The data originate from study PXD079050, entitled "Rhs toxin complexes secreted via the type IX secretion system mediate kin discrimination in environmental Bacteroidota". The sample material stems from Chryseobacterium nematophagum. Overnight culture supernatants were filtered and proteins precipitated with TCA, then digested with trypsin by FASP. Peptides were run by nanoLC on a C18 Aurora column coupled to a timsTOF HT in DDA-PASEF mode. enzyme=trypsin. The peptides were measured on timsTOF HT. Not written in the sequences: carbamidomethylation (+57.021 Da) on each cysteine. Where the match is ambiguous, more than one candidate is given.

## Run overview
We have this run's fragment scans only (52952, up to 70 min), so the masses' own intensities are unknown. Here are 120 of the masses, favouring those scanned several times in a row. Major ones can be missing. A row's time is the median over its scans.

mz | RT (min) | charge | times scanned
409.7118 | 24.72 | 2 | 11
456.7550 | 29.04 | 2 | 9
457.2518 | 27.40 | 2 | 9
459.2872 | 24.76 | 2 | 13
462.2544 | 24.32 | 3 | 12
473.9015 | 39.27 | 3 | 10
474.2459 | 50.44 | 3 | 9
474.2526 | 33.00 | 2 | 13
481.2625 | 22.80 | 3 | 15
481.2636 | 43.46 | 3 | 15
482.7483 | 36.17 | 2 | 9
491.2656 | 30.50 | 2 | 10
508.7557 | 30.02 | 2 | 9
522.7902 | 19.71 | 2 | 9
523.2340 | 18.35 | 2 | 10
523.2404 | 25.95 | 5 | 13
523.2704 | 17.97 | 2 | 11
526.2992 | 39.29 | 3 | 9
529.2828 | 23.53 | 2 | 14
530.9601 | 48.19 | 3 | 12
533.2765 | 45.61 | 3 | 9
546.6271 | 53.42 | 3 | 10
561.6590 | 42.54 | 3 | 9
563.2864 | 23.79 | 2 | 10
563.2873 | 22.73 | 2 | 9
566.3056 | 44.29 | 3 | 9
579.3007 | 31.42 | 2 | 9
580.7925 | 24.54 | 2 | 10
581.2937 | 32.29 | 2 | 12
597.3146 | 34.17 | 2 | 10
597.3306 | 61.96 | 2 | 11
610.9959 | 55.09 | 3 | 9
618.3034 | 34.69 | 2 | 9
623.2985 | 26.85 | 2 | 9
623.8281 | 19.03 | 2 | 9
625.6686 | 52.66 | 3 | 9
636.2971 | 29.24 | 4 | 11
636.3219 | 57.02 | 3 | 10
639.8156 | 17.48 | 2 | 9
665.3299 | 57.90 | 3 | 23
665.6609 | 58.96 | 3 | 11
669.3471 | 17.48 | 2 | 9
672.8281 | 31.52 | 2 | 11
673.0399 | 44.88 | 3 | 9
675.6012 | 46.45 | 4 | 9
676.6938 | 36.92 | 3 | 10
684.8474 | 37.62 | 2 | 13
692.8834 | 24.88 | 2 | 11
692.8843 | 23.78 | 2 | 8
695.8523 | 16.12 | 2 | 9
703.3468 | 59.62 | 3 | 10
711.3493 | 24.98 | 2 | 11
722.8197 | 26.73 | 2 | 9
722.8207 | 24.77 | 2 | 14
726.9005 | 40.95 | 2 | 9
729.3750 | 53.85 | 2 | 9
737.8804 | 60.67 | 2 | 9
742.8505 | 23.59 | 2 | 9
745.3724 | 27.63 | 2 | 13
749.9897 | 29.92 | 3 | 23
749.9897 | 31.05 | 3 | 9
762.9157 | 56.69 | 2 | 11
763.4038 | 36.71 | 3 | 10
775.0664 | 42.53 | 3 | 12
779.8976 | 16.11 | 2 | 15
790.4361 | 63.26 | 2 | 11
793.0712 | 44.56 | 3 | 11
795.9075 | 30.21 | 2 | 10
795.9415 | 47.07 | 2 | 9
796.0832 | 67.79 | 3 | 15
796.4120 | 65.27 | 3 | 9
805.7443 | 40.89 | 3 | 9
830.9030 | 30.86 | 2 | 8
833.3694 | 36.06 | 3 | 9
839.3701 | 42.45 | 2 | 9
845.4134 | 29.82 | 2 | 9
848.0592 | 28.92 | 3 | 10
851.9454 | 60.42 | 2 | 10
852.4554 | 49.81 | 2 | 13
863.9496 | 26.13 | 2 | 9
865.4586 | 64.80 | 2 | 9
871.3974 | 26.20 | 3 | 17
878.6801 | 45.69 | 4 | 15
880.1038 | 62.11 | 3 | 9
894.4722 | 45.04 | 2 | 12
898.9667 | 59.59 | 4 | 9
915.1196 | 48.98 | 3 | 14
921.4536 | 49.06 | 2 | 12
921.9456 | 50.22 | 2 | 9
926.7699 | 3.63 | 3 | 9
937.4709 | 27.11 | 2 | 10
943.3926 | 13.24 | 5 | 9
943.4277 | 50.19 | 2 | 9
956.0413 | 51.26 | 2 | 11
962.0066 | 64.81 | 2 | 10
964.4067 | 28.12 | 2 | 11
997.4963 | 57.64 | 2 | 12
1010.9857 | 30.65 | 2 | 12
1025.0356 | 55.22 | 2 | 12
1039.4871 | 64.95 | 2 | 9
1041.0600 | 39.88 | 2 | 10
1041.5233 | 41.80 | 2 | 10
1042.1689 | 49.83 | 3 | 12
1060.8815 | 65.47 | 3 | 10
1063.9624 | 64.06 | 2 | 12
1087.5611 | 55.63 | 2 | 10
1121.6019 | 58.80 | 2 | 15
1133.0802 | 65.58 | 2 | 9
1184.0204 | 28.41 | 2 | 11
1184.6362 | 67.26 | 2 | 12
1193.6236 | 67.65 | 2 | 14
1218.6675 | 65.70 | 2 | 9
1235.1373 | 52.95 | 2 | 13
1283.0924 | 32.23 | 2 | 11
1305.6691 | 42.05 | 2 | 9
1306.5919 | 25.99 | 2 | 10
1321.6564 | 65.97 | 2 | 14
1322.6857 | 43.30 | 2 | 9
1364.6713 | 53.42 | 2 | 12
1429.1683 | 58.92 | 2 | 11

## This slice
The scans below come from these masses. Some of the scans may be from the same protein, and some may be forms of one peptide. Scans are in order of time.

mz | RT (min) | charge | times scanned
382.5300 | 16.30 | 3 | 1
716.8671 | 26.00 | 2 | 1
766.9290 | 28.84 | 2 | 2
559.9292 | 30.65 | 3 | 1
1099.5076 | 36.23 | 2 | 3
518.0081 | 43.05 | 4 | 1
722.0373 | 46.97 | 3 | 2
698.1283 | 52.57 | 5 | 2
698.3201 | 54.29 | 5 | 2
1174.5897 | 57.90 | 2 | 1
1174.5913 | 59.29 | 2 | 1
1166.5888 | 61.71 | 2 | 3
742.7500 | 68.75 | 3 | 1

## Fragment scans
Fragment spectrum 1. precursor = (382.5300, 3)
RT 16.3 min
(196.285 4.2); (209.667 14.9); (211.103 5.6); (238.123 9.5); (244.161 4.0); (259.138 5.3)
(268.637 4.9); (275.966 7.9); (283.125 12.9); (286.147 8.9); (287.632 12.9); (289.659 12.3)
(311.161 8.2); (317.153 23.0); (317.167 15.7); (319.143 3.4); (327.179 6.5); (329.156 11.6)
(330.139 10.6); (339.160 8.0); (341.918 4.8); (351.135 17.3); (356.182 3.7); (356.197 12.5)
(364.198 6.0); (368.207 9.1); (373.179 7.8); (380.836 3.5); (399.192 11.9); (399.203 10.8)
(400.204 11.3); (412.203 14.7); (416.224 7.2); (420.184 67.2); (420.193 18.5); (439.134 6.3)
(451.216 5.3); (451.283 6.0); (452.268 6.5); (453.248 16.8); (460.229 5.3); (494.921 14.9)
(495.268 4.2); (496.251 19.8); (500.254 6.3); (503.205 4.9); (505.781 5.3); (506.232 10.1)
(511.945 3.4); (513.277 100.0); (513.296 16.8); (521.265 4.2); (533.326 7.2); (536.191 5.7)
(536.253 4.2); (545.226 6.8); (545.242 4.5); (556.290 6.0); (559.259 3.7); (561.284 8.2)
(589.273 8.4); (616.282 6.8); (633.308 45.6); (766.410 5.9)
Assigned peaks: none
Match: unidentified

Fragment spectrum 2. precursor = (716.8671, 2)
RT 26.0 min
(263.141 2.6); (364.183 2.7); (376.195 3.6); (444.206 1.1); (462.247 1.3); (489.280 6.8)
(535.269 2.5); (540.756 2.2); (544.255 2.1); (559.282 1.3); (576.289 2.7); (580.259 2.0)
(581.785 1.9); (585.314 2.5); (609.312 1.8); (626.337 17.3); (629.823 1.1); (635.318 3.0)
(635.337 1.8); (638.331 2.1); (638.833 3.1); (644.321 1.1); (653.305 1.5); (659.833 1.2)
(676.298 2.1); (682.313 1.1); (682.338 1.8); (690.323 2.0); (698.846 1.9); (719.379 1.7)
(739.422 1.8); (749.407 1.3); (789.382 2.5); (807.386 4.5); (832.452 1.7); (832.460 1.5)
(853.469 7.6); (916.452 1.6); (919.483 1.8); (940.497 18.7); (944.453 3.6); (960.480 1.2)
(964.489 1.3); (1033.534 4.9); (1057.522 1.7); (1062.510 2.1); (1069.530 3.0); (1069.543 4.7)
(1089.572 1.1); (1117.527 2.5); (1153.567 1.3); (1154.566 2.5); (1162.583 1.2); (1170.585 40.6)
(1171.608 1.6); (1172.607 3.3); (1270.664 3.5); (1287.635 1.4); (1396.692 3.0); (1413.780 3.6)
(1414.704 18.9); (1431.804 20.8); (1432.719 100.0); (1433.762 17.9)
Assigned peaks: 263.141 is b2; 364.183 is b3; 376.195 is y3; 444.206 is internal-ESNI; 462.247 is y8-NH3²⁺; 489.280 is y4; 535.269 is y9²⁺; 580.259 is b5; 609.312 is y5-NH3; 626.337 is y5; 635.337 is y11²⁺; 676.298 is b6-H2O; 739.422 is y6; 789.382 is b7-H2O; 807.386 is b7; 853.469 is y7; 916.452 is a8; 940.497 is y8; 944.453 is b8; 1057.522 is b9; 1069.543 is y9; 1153.567 is b10-H2O; 1154.566 is b10-NH3; 1170.585 is y10; 1432.719 is precursor
Match: YVTESNIHLNSR
Estimated confidence: firm, 99%
From: GTP cyclohydrolase-2 (ribA, A0A3M7TB54)

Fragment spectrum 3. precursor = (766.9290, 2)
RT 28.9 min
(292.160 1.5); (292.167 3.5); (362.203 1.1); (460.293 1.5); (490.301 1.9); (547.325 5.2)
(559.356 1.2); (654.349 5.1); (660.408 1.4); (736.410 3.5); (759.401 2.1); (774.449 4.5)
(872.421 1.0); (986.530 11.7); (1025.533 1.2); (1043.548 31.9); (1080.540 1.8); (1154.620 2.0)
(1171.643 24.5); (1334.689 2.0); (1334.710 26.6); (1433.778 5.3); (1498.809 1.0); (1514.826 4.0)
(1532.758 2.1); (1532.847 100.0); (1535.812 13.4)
Assigned peaks: 292.167 is internal-YK; 362.203 is b3; 460.293 is y4; 490.301 is b4; 547.325 is b5; 559.356 is y5; 660.408 is y6; 759.401 is b7; 774.449 is y7; 986.530 is y9; 1025.533 is y10-H2O; 1043.548 is y10; 1154.620 is y11-NH3; 1171.643 is y11; 1334.710 is y12; 1433.778 is y13; 1532.847 is precursor
Match: VVYKGPDNTVITAR
Estimated confidence: firm, 99%
From: Linear amide C-N hydrolase (D1632_07105, A0A3M7LD05)

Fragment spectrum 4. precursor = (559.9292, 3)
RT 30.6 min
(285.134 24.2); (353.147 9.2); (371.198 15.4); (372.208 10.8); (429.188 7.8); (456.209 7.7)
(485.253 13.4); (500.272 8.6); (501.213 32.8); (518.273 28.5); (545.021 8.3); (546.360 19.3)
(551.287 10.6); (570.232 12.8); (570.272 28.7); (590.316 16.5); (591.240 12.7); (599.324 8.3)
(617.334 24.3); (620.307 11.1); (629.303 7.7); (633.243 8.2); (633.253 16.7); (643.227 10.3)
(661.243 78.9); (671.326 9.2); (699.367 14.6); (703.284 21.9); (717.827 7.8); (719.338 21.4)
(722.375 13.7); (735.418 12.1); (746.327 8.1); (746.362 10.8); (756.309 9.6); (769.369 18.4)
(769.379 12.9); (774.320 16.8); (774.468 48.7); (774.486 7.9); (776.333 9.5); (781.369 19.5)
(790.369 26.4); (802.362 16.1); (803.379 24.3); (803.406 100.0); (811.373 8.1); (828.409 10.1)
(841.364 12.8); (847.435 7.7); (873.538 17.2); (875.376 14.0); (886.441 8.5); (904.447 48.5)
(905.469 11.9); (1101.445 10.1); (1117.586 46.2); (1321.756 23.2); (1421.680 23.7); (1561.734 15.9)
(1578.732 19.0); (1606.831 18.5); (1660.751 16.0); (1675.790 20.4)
Assigned peaks: 285.134 is b2; 371.198 is y3; 429.188 is b7-H2O²⁺; 500.272 is y9-H2O²⁺; 501.213 is b4; 518.273 is y4; 599.324 is y5-H2O; 617.334 is y5; 633.243 is a5; 643.227 is b5-H2O; 661.243 is b5; 746.327 is a6; 756.309 is b6-H2O; 774.320 is b6; 803.406 is y7; 875.376 is b7; 886.441 is y8-H2O; 904.447 is y8
Match: FHSECITGEVFHSK
Estimated confidence: firm, 99%
From: GTP cyclohydrolase-2 (ribA, A0A3M7TB54)

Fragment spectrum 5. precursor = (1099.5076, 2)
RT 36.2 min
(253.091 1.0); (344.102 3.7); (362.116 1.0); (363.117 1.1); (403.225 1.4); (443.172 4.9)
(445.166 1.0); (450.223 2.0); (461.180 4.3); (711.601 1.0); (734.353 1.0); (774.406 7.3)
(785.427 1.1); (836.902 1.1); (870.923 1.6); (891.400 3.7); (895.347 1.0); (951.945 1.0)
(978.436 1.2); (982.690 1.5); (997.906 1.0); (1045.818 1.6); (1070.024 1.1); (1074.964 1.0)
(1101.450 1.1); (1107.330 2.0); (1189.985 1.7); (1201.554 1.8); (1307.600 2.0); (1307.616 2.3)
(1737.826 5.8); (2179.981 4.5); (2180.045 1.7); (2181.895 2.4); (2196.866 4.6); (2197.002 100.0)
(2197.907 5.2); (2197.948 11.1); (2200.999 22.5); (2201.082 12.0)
Assigned peaks: 344.102 is b3-H2O; 362.116 is b3; 443.172 is b4-H2O; 450.223 is y4; 461.180 is b4; 774.406 is y7; 891.400 is b8; 978.436 is b9; 1307.600 is y12; 1737.826 is y16
Match: NCSVPYGISSETEPNISSTR
Estimated confidence: good, 90%
From: Linear amide C-N hydrolase (D1632_07105, A0A3M7LD05)

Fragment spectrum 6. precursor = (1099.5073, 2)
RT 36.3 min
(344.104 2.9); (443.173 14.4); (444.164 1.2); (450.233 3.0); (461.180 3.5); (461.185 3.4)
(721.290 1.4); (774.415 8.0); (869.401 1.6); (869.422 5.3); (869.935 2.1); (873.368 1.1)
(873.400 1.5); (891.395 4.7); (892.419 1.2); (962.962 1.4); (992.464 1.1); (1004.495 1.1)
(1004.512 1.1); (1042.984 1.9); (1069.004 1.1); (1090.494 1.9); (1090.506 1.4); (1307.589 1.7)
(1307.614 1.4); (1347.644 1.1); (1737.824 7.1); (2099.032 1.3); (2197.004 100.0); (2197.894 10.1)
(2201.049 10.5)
Same precursor as scan 5 and at about the same time. The peaks in common include scan 5's b4, b8, y4, y7, y12 and y16.
Assigned peaks: 344.104 is b3-H2O; 443.173 is b4-H2O; 444.164 is b4-NH3; 450.233 is y4; 461.180 is b4; 721.290 is b6; 774.415 is y7; 869.422 is y16²⁺; 873.400 is b8-H2O; 891.395 is b8; 1004.495 is y9; 1090.494 is precursor-H2O²⁺; 1307.614 is y12; 1737.824 is y16
Match: NCSVPYGISSETEPNISSTR
Estimated confidence: good, 90%
From: Linear amide C-N hydrolase (D1632_07105, A0A3M7LD05)

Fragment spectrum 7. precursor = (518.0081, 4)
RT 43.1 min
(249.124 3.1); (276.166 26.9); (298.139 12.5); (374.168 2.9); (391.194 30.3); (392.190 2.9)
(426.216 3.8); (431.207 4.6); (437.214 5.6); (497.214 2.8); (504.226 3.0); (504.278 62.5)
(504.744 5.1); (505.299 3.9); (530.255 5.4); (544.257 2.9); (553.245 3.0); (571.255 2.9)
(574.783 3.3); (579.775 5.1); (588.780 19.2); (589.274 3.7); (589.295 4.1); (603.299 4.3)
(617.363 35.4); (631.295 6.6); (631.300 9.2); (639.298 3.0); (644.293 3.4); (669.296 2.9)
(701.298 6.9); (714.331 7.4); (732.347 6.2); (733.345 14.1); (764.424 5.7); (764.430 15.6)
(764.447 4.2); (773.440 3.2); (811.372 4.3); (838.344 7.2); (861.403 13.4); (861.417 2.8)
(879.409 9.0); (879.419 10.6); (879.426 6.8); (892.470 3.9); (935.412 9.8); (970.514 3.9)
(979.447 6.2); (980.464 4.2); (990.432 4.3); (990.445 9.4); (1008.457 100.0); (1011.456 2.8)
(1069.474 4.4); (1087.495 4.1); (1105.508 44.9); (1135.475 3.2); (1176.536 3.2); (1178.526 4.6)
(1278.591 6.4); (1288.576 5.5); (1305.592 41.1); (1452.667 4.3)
Assigned peaks: none
Match: no peptide assigned

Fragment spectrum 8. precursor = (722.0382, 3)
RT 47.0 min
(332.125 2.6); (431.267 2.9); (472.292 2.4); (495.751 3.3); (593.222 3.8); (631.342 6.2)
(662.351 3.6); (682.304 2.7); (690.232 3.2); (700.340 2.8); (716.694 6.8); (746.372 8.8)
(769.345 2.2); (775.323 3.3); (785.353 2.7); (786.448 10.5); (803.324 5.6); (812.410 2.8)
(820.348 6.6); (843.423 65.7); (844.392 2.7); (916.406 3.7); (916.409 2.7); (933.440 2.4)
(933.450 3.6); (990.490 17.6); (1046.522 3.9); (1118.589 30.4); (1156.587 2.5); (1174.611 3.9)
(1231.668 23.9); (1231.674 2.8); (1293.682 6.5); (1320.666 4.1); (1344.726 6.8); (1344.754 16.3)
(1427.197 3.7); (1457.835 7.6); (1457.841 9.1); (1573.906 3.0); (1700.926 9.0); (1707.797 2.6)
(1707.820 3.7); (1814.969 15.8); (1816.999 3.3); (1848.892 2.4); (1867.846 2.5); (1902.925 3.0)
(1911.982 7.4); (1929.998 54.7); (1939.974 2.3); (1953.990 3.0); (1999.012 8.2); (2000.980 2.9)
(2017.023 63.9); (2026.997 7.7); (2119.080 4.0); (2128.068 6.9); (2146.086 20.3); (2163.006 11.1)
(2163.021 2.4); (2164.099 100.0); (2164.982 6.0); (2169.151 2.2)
Assigned peaks: 332.125 is b3-H2O; 431.267 is y4; 495.751 is y9²⁺; 593.222 is b5; 631.342 is y6; 690.232 is b6-NH3; 746.372 is y7; 786.448 is y14²⁺; 803.324 is b7-NH3; 820.348 is b7; 843.423 is y8; 916.406 is b8-NH3; 933.440 is b8; 990.490 is y9; 1046.522 is b9; 1118.589 is y10; 1174.611 is b10; 1231.668 is y11; 1344.754 is y12; 1457.835 is y13; 1700.926 is y15; 1814.969 is y16; 1911.982 is y17-H2O; 1929.998 is y17; 1999.012 is y18-H2O; 2000.980 is b18-NH3; 2017.023 is y18; 2164.099 is precursor
Match: FSDNENLIIKFPDAEGNIK
Estimated confidence: firm, 99%
From: T9SS C-terminal target domain-containing protein (D1632_16740, A0A3M7L8S5)

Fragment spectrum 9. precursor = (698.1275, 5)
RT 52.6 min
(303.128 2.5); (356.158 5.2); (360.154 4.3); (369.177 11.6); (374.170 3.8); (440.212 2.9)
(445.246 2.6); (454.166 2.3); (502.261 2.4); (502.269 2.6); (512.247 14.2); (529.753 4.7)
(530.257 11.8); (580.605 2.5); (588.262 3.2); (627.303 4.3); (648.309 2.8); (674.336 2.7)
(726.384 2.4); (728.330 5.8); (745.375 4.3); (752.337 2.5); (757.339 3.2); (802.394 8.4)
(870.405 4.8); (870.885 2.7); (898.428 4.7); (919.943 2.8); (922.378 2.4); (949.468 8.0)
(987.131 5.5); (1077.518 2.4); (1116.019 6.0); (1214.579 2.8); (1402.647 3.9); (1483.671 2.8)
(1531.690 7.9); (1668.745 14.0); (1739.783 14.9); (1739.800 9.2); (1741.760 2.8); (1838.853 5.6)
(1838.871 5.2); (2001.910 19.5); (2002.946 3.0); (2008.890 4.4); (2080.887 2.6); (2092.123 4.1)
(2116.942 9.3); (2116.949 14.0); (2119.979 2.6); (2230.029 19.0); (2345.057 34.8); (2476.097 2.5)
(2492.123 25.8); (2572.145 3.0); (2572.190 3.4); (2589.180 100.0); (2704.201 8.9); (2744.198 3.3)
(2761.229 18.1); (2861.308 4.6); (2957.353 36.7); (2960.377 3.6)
Assigned peaks: 303.128 is internal-TGSG; 360.154 is internal-DPF; 369.177 is internal-PVGD; 502.261 is a7; 512.247 is b7-H2O; 530.257 is b7; 580.605 is y15³⁺; 674.336 is y5; 726.384 is b9; 745.375 is y6; 757.339 is y13-H2O²⁺; 802.394 is y7; 870.405 is y15²⁺; 898.428 is b11; 949.468 is y8; 1077.518 is y9; 1214.579 is y10; 1402.647 is y12; 1531.690 is y13; 1668.745 is y14; 1739.783 is y15; 1838.853 is y16; 2001.910 is y17; 2116.942 is y18; 2230.029 is y19; 2345.057 is y20; 2492.123 is y21; 2572.145 is y22-NH3; 2589.180 is y22; 2704.201 is y23; 2744.198 is y24-NH3; 2761.229 is y24; 2957.353 is y26
Match: GVTGSGAPVGDPFDIDYVAHEMGHQFGANHTFR
Estimated confidence: firm, 99%
From: T9SS C-terminal target domain-containing protein (D1632_16740, A0A3M7L8S5)

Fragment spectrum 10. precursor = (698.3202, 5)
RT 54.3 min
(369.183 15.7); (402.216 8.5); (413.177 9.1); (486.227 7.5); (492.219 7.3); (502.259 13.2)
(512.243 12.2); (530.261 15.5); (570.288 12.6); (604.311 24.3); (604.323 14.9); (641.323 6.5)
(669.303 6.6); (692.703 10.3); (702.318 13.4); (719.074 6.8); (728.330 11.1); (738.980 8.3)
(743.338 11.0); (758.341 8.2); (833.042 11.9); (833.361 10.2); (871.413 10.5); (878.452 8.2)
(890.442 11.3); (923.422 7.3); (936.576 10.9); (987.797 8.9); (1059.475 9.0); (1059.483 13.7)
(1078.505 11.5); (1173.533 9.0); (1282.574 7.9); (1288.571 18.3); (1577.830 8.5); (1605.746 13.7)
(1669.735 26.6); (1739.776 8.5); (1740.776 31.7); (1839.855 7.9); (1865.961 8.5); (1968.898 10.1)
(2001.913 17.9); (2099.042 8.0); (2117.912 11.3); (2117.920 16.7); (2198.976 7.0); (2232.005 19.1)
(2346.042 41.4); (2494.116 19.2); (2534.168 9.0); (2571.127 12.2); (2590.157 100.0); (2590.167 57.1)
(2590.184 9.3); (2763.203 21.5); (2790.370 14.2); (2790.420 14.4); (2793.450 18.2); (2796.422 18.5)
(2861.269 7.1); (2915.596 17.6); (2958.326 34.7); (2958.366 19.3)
Compared with scan 9, the neutral mass is about 0.96 Da heavier. Shared peaks include that scan's b7. Shifted by that mass: scan 9's y9 to 1078.505, y14 to 1669.735, y15 to 1740.776, y16 to 1839.855, y18 to 2117.920.
Assigned peaks: 512.243 is b7-H2O; 530.261 is b7; 702.318 is y12²⁺; 1059.475 is y18²⁺; 1078.505 is y9; 1173.533 is y20²⁺; 1669.735 is y14; 1740.776 is y15; 1839.855 is y16; 2117.920 is y18; 2346.042 is y20; 2590.157 is y22; 2861.269 is y25; 2958.326 is y26
Match: GVTGSGAPVGDPFDIDYVAHEMGHQ[+0.9840]FGANHTFR
Estimated confidence: tentative, 55%
Close rivals: GVTGSGAPVGDPFDIDYVAHEMGHQFGAN[+0.9840]HTFR (speculative, 30%)
These differ only in where the modification sits.
From: T9SS C-terminal target domain-containing protein (D1632_16740, A0A3M7L8S5)

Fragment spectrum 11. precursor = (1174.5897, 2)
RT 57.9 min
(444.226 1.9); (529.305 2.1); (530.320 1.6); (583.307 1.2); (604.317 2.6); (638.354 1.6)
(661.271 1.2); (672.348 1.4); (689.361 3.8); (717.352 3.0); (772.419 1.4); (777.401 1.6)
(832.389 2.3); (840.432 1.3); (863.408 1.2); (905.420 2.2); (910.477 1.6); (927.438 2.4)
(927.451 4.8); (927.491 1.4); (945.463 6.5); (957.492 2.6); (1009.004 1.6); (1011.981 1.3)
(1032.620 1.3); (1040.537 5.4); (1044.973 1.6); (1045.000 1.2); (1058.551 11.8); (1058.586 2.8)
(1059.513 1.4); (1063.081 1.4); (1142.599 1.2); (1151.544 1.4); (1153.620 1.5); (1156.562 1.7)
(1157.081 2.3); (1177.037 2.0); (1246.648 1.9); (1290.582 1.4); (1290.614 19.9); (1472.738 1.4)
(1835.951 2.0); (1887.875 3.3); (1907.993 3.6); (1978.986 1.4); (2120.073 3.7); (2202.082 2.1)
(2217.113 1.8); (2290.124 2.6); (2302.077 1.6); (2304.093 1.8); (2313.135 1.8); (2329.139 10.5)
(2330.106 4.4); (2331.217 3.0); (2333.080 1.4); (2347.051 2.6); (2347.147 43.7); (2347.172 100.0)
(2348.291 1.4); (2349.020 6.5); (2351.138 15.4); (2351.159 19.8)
Assigned peaks: 529.305 is y5; 689.361 is a7; 717.352 is b7; 777.401 is y7; 832.389 is b8; 927.451 is b9-H2O; 945.463 is b9; 1040.537 is b10-H2O; 1058.551 is b10; 1290.614 is y11; 2217.113 is y20
Match: MSSILANDLIPTWEM[+15.9949]TPSVAR
Estimated confidence: good, 90%
From: T9SS C-terminal target domain-containing protein (D1632_16740, A0A3M7L8S5)

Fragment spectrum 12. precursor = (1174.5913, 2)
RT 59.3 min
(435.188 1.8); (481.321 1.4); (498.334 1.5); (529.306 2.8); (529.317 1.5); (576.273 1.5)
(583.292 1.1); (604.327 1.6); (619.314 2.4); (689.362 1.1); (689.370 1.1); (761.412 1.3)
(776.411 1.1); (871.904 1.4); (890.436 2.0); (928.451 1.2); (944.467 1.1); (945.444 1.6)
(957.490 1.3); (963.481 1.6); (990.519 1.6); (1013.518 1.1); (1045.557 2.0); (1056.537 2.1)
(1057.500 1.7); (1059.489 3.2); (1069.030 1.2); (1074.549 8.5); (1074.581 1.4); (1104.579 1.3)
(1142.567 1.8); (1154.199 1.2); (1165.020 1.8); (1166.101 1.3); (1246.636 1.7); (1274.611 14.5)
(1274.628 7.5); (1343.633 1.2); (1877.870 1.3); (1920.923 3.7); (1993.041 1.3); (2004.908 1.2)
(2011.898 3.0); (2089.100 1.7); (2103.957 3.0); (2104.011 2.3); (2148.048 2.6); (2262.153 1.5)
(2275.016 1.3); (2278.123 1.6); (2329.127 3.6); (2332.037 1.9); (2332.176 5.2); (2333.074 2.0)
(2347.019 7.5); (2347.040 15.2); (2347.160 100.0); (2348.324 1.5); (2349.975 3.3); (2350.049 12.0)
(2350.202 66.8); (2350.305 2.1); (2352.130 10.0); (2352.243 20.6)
Assigned peaks: 435.188 is b4; 529.306 is y5; 619.314 is b6; 761.412 is y7; 890.436 is y8; 957.490 is y17²⁺; 1056.537 is b10-H2O; 1059.489 is y9-NH3; 1074.549 is b10; 1274.628 is y11
Match: M[+15.9949]SSILANDLIPTWEMTPSVAR
Estimated confidence: good, 90%
From: T9SS C-terminal target domain-containing protein (D1632_16740, A0A3M7L8S5)

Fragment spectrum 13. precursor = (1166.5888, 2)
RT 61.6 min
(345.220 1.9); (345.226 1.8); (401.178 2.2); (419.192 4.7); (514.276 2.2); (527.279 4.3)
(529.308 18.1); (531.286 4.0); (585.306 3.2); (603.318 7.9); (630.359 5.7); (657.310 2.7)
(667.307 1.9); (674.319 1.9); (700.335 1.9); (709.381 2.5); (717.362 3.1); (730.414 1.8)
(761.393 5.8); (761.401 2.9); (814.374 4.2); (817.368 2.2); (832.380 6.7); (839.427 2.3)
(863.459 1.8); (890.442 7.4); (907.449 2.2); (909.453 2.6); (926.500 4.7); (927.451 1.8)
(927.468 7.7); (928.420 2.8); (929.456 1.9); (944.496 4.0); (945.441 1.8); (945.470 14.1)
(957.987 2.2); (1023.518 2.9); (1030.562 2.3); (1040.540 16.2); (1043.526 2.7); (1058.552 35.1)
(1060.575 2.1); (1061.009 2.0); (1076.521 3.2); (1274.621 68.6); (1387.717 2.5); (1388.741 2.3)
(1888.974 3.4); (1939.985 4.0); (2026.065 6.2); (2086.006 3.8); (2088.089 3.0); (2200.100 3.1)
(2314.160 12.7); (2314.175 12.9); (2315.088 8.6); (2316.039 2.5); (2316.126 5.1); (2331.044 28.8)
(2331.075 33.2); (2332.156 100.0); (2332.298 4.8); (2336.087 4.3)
Against scan 11, the neutral mass is about 16.00 Da lighter. Shared peaks include that scan's b7, b8, b9, b10 and y5. Shifted by that mass: scan 11's y7 to 761.401, y11 to 1274.621.
Assigned peaks: 345.226 is y3; 401.178 is b4-H2O; 419.192 is b4; 514.276 is b5-H2O; 529.308 is y5; 585.306 is b6-H2O; 603.318 is b6; 630.359 is y6; 700.335 is b7-NH3; 717.362 is b7; 761.401 is y7; 814.374 is b8-H2O; 832.380 is b8; 890.442 is y8; 927.468 is b9-H2O; 945.470 is b9; 1030.562 is a10; 1040.540 is b10-H2O; 1058.552 is b10; 1076.521 is y9; 1274.621 is y11; 1387.717 is y12; 2332.156 is precursor
Match: MSSILANDLIPTWEMTPSVAR
Estimated confidence: firm, 99%
From: T9SS C-terminal target domain-containing protein (D1632_16740, A0A3M7L8S5)

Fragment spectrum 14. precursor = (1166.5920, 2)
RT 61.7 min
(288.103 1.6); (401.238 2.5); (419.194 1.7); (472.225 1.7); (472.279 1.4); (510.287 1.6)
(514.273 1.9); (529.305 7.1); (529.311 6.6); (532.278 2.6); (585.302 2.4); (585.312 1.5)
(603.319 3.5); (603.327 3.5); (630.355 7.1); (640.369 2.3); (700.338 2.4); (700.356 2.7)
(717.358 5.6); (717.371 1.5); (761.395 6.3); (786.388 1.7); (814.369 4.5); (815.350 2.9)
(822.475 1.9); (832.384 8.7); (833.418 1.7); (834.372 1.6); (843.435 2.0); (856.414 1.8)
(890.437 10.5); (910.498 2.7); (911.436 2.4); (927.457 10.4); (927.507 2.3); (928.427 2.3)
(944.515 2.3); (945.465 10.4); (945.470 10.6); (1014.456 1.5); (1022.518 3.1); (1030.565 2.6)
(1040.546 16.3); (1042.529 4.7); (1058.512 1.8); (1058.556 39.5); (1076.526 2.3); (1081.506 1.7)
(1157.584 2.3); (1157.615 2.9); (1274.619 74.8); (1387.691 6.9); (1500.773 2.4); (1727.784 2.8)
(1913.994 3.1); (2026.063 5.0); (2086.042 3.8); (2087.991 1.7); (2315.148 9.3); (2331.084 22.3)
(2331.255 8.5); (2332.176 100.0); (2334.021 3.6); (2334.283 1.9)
Same precursor as scan 13 and at about the same time. Recurring here: that scan's b10, y5, y6, y7, y8, y9, y11 and y12.
Assigned peaks: 288.103 is b3-H2O; 401.238 is internal-SSIL; 419.194 is b4; 514.273 is b5-H2O; 529.311 is y5; 532.278 is b5; 585.302 is b6-H2O; 603.319 is b6; 630.355 is y6; 700.338 is b7-NH3; 717.358 is b7; 761.395 is y7; 814.369 is b8-H2O; 815.350 is b8-NH3; 832.384 is b8; 856.414 is y15-H2O²⁺; 890.437 is y8; 927.457 is b9-H2O; 945.470 is b9; 1040.546 is b10-H2O; 1058.512 is y9-H2O; 1058.556 is b10; 1076.526 is y9; 1157.584 is precursor-H2O²⁺; 1274.619 is y11; 1387.691 is y12; 1500.773 is y13; 1913.994 is y17; 2332.176 is precursor
Match: MSSILANDLIPTWEMTPSVAR
Estimated confidence: firm, 99%
From: T9SS C-terminal target domain-containing protein (D1632_16740, A0A3M7L8S5)

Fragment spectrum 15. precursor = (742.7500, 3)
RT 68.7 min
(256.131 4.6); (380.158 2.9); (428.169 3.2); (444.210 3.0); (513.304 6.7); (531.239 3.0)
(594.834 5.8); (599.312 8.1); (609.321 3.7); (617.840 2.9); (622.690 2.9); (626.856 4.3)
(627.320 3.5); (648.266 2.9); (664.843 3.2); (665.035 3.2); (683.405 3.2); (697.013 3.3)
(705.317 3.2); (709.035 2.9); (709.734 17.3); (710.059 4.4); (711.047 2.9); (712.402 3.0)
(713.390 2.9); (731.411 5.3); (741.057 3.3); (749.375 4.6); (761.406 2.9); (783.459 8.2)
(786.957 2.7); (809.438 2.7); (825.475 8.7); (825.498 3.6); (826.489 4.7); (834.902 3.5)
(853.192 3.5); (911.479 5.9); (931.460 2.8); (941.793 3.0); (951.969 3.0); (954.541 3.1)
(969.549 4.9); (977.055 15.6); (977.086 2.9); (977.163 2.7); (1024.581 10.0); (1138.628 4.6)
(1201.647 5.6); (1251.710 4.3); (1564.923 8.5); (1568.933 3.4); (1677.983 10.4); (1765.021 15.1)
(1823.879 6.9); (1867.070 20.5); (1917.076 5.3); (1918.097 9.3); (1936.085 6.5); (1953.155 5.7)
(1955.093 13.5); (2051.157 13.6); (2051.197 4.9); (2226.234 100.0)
Assigned peaks: 256.131 is b3-H2O; 444.210 is b5-H2O; 531.239 is b6-H2O; 599.312 is y5; 617.840 is y11-NH3²⁺; 712.402 is y6; 749.375 is b8; 825.475 is y7; 977.055 is y18²⁺; 1024.581 is y9; 1138.628 is y10; 1251.710 is y11; 1564.923 is y14; 1677.983 is y15; 1765.021 is y16; 1936.085 is y18-NH3; 2226.234 is precursor
Match: SSVSTSISLLLNAQLIIDHSK
Estimated confidence: firm, 99%
From: Transcriptional regulator (D1632_10575, A0A3M7LB83)

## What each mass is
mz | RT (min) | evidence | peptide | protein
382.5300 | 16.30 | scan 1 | unknown | -
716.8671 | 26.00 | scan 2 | YVTESNIHLNSR | ribA
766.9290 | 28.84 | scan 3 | VVYKGPDNTVITAR | Linear amide C-N hydrolase (A0A3M7LD05)
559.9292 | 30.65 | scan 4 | FHSECITGEVFHSK | ribA
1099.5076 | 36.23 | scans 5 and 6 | NCSVPYGISSETEPNISSTR | Linear amide C-N hydrolase (A0A3M7LD05)
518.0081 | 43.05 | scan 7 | unknown | -
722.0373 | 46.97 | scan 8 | FSDNENLIIKFPDAEGNIK | T9SS C-terminal target domain-containing protein (A0A3M7L8S5)
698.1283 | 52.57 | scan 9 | GVTGSGAPVGDPFDIDYVAHEMGHQFGANHTFR | T9SS C-terminal target domain-containing protein (A0A3M7L8S5)
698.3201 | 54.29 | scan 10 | GVTGSGAPVGDPFDIDYVAHEMGHQ[+0.9840]FGANHTFR (site uncertain) | T9SS C-terminal target domain-containing protein (A0A3M7L8S5)
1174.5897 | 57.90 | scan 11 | MSSILANDLIPTWEM[+15.9949]TPSVAR | T9SS C-terminal target domain-containing protein (A0A3M7L8S5)
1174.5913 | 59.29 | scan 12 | M[+15.9949]SSILANDLIPTWEMTPSVAR | T9SS C-terminal target domain-containing protein (A0A3M7L8S5)
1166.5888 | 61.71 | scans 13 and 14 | MSSILANDLIPTWEMTPSVAR | T9SS C-terminal target domain-containing protein (A0A3M7L8S5)
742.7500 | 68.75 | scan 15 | SSVSTSISLLLNAQLIIDHSK | Transcriptional regulator (A0A3M7LB83)

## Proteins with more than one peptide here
- Scans 2 and 4: 2 peptides of GTP cyclohydrolase-2 (ribA, A0A3M7TB54). These scans cover residues 50-63 and 156-167 of its 198 residues.
- Scans 3, 5 and 6: 2 peptides of Linear amide C-N hydrolase (D1632_07105, A0A3M7LD05). These scans cover residues 27-40 and 261-280 of its 350 residues.
- Scans 8, 9, 10, 11, 12, 13 and 14: 3 peptides of T9SS C-terminal target domain-containing protein (D1632_16740, A0A3M7L8S5). These scans cover residues 68-86, 317-349 and 495-515 of its 732 residues.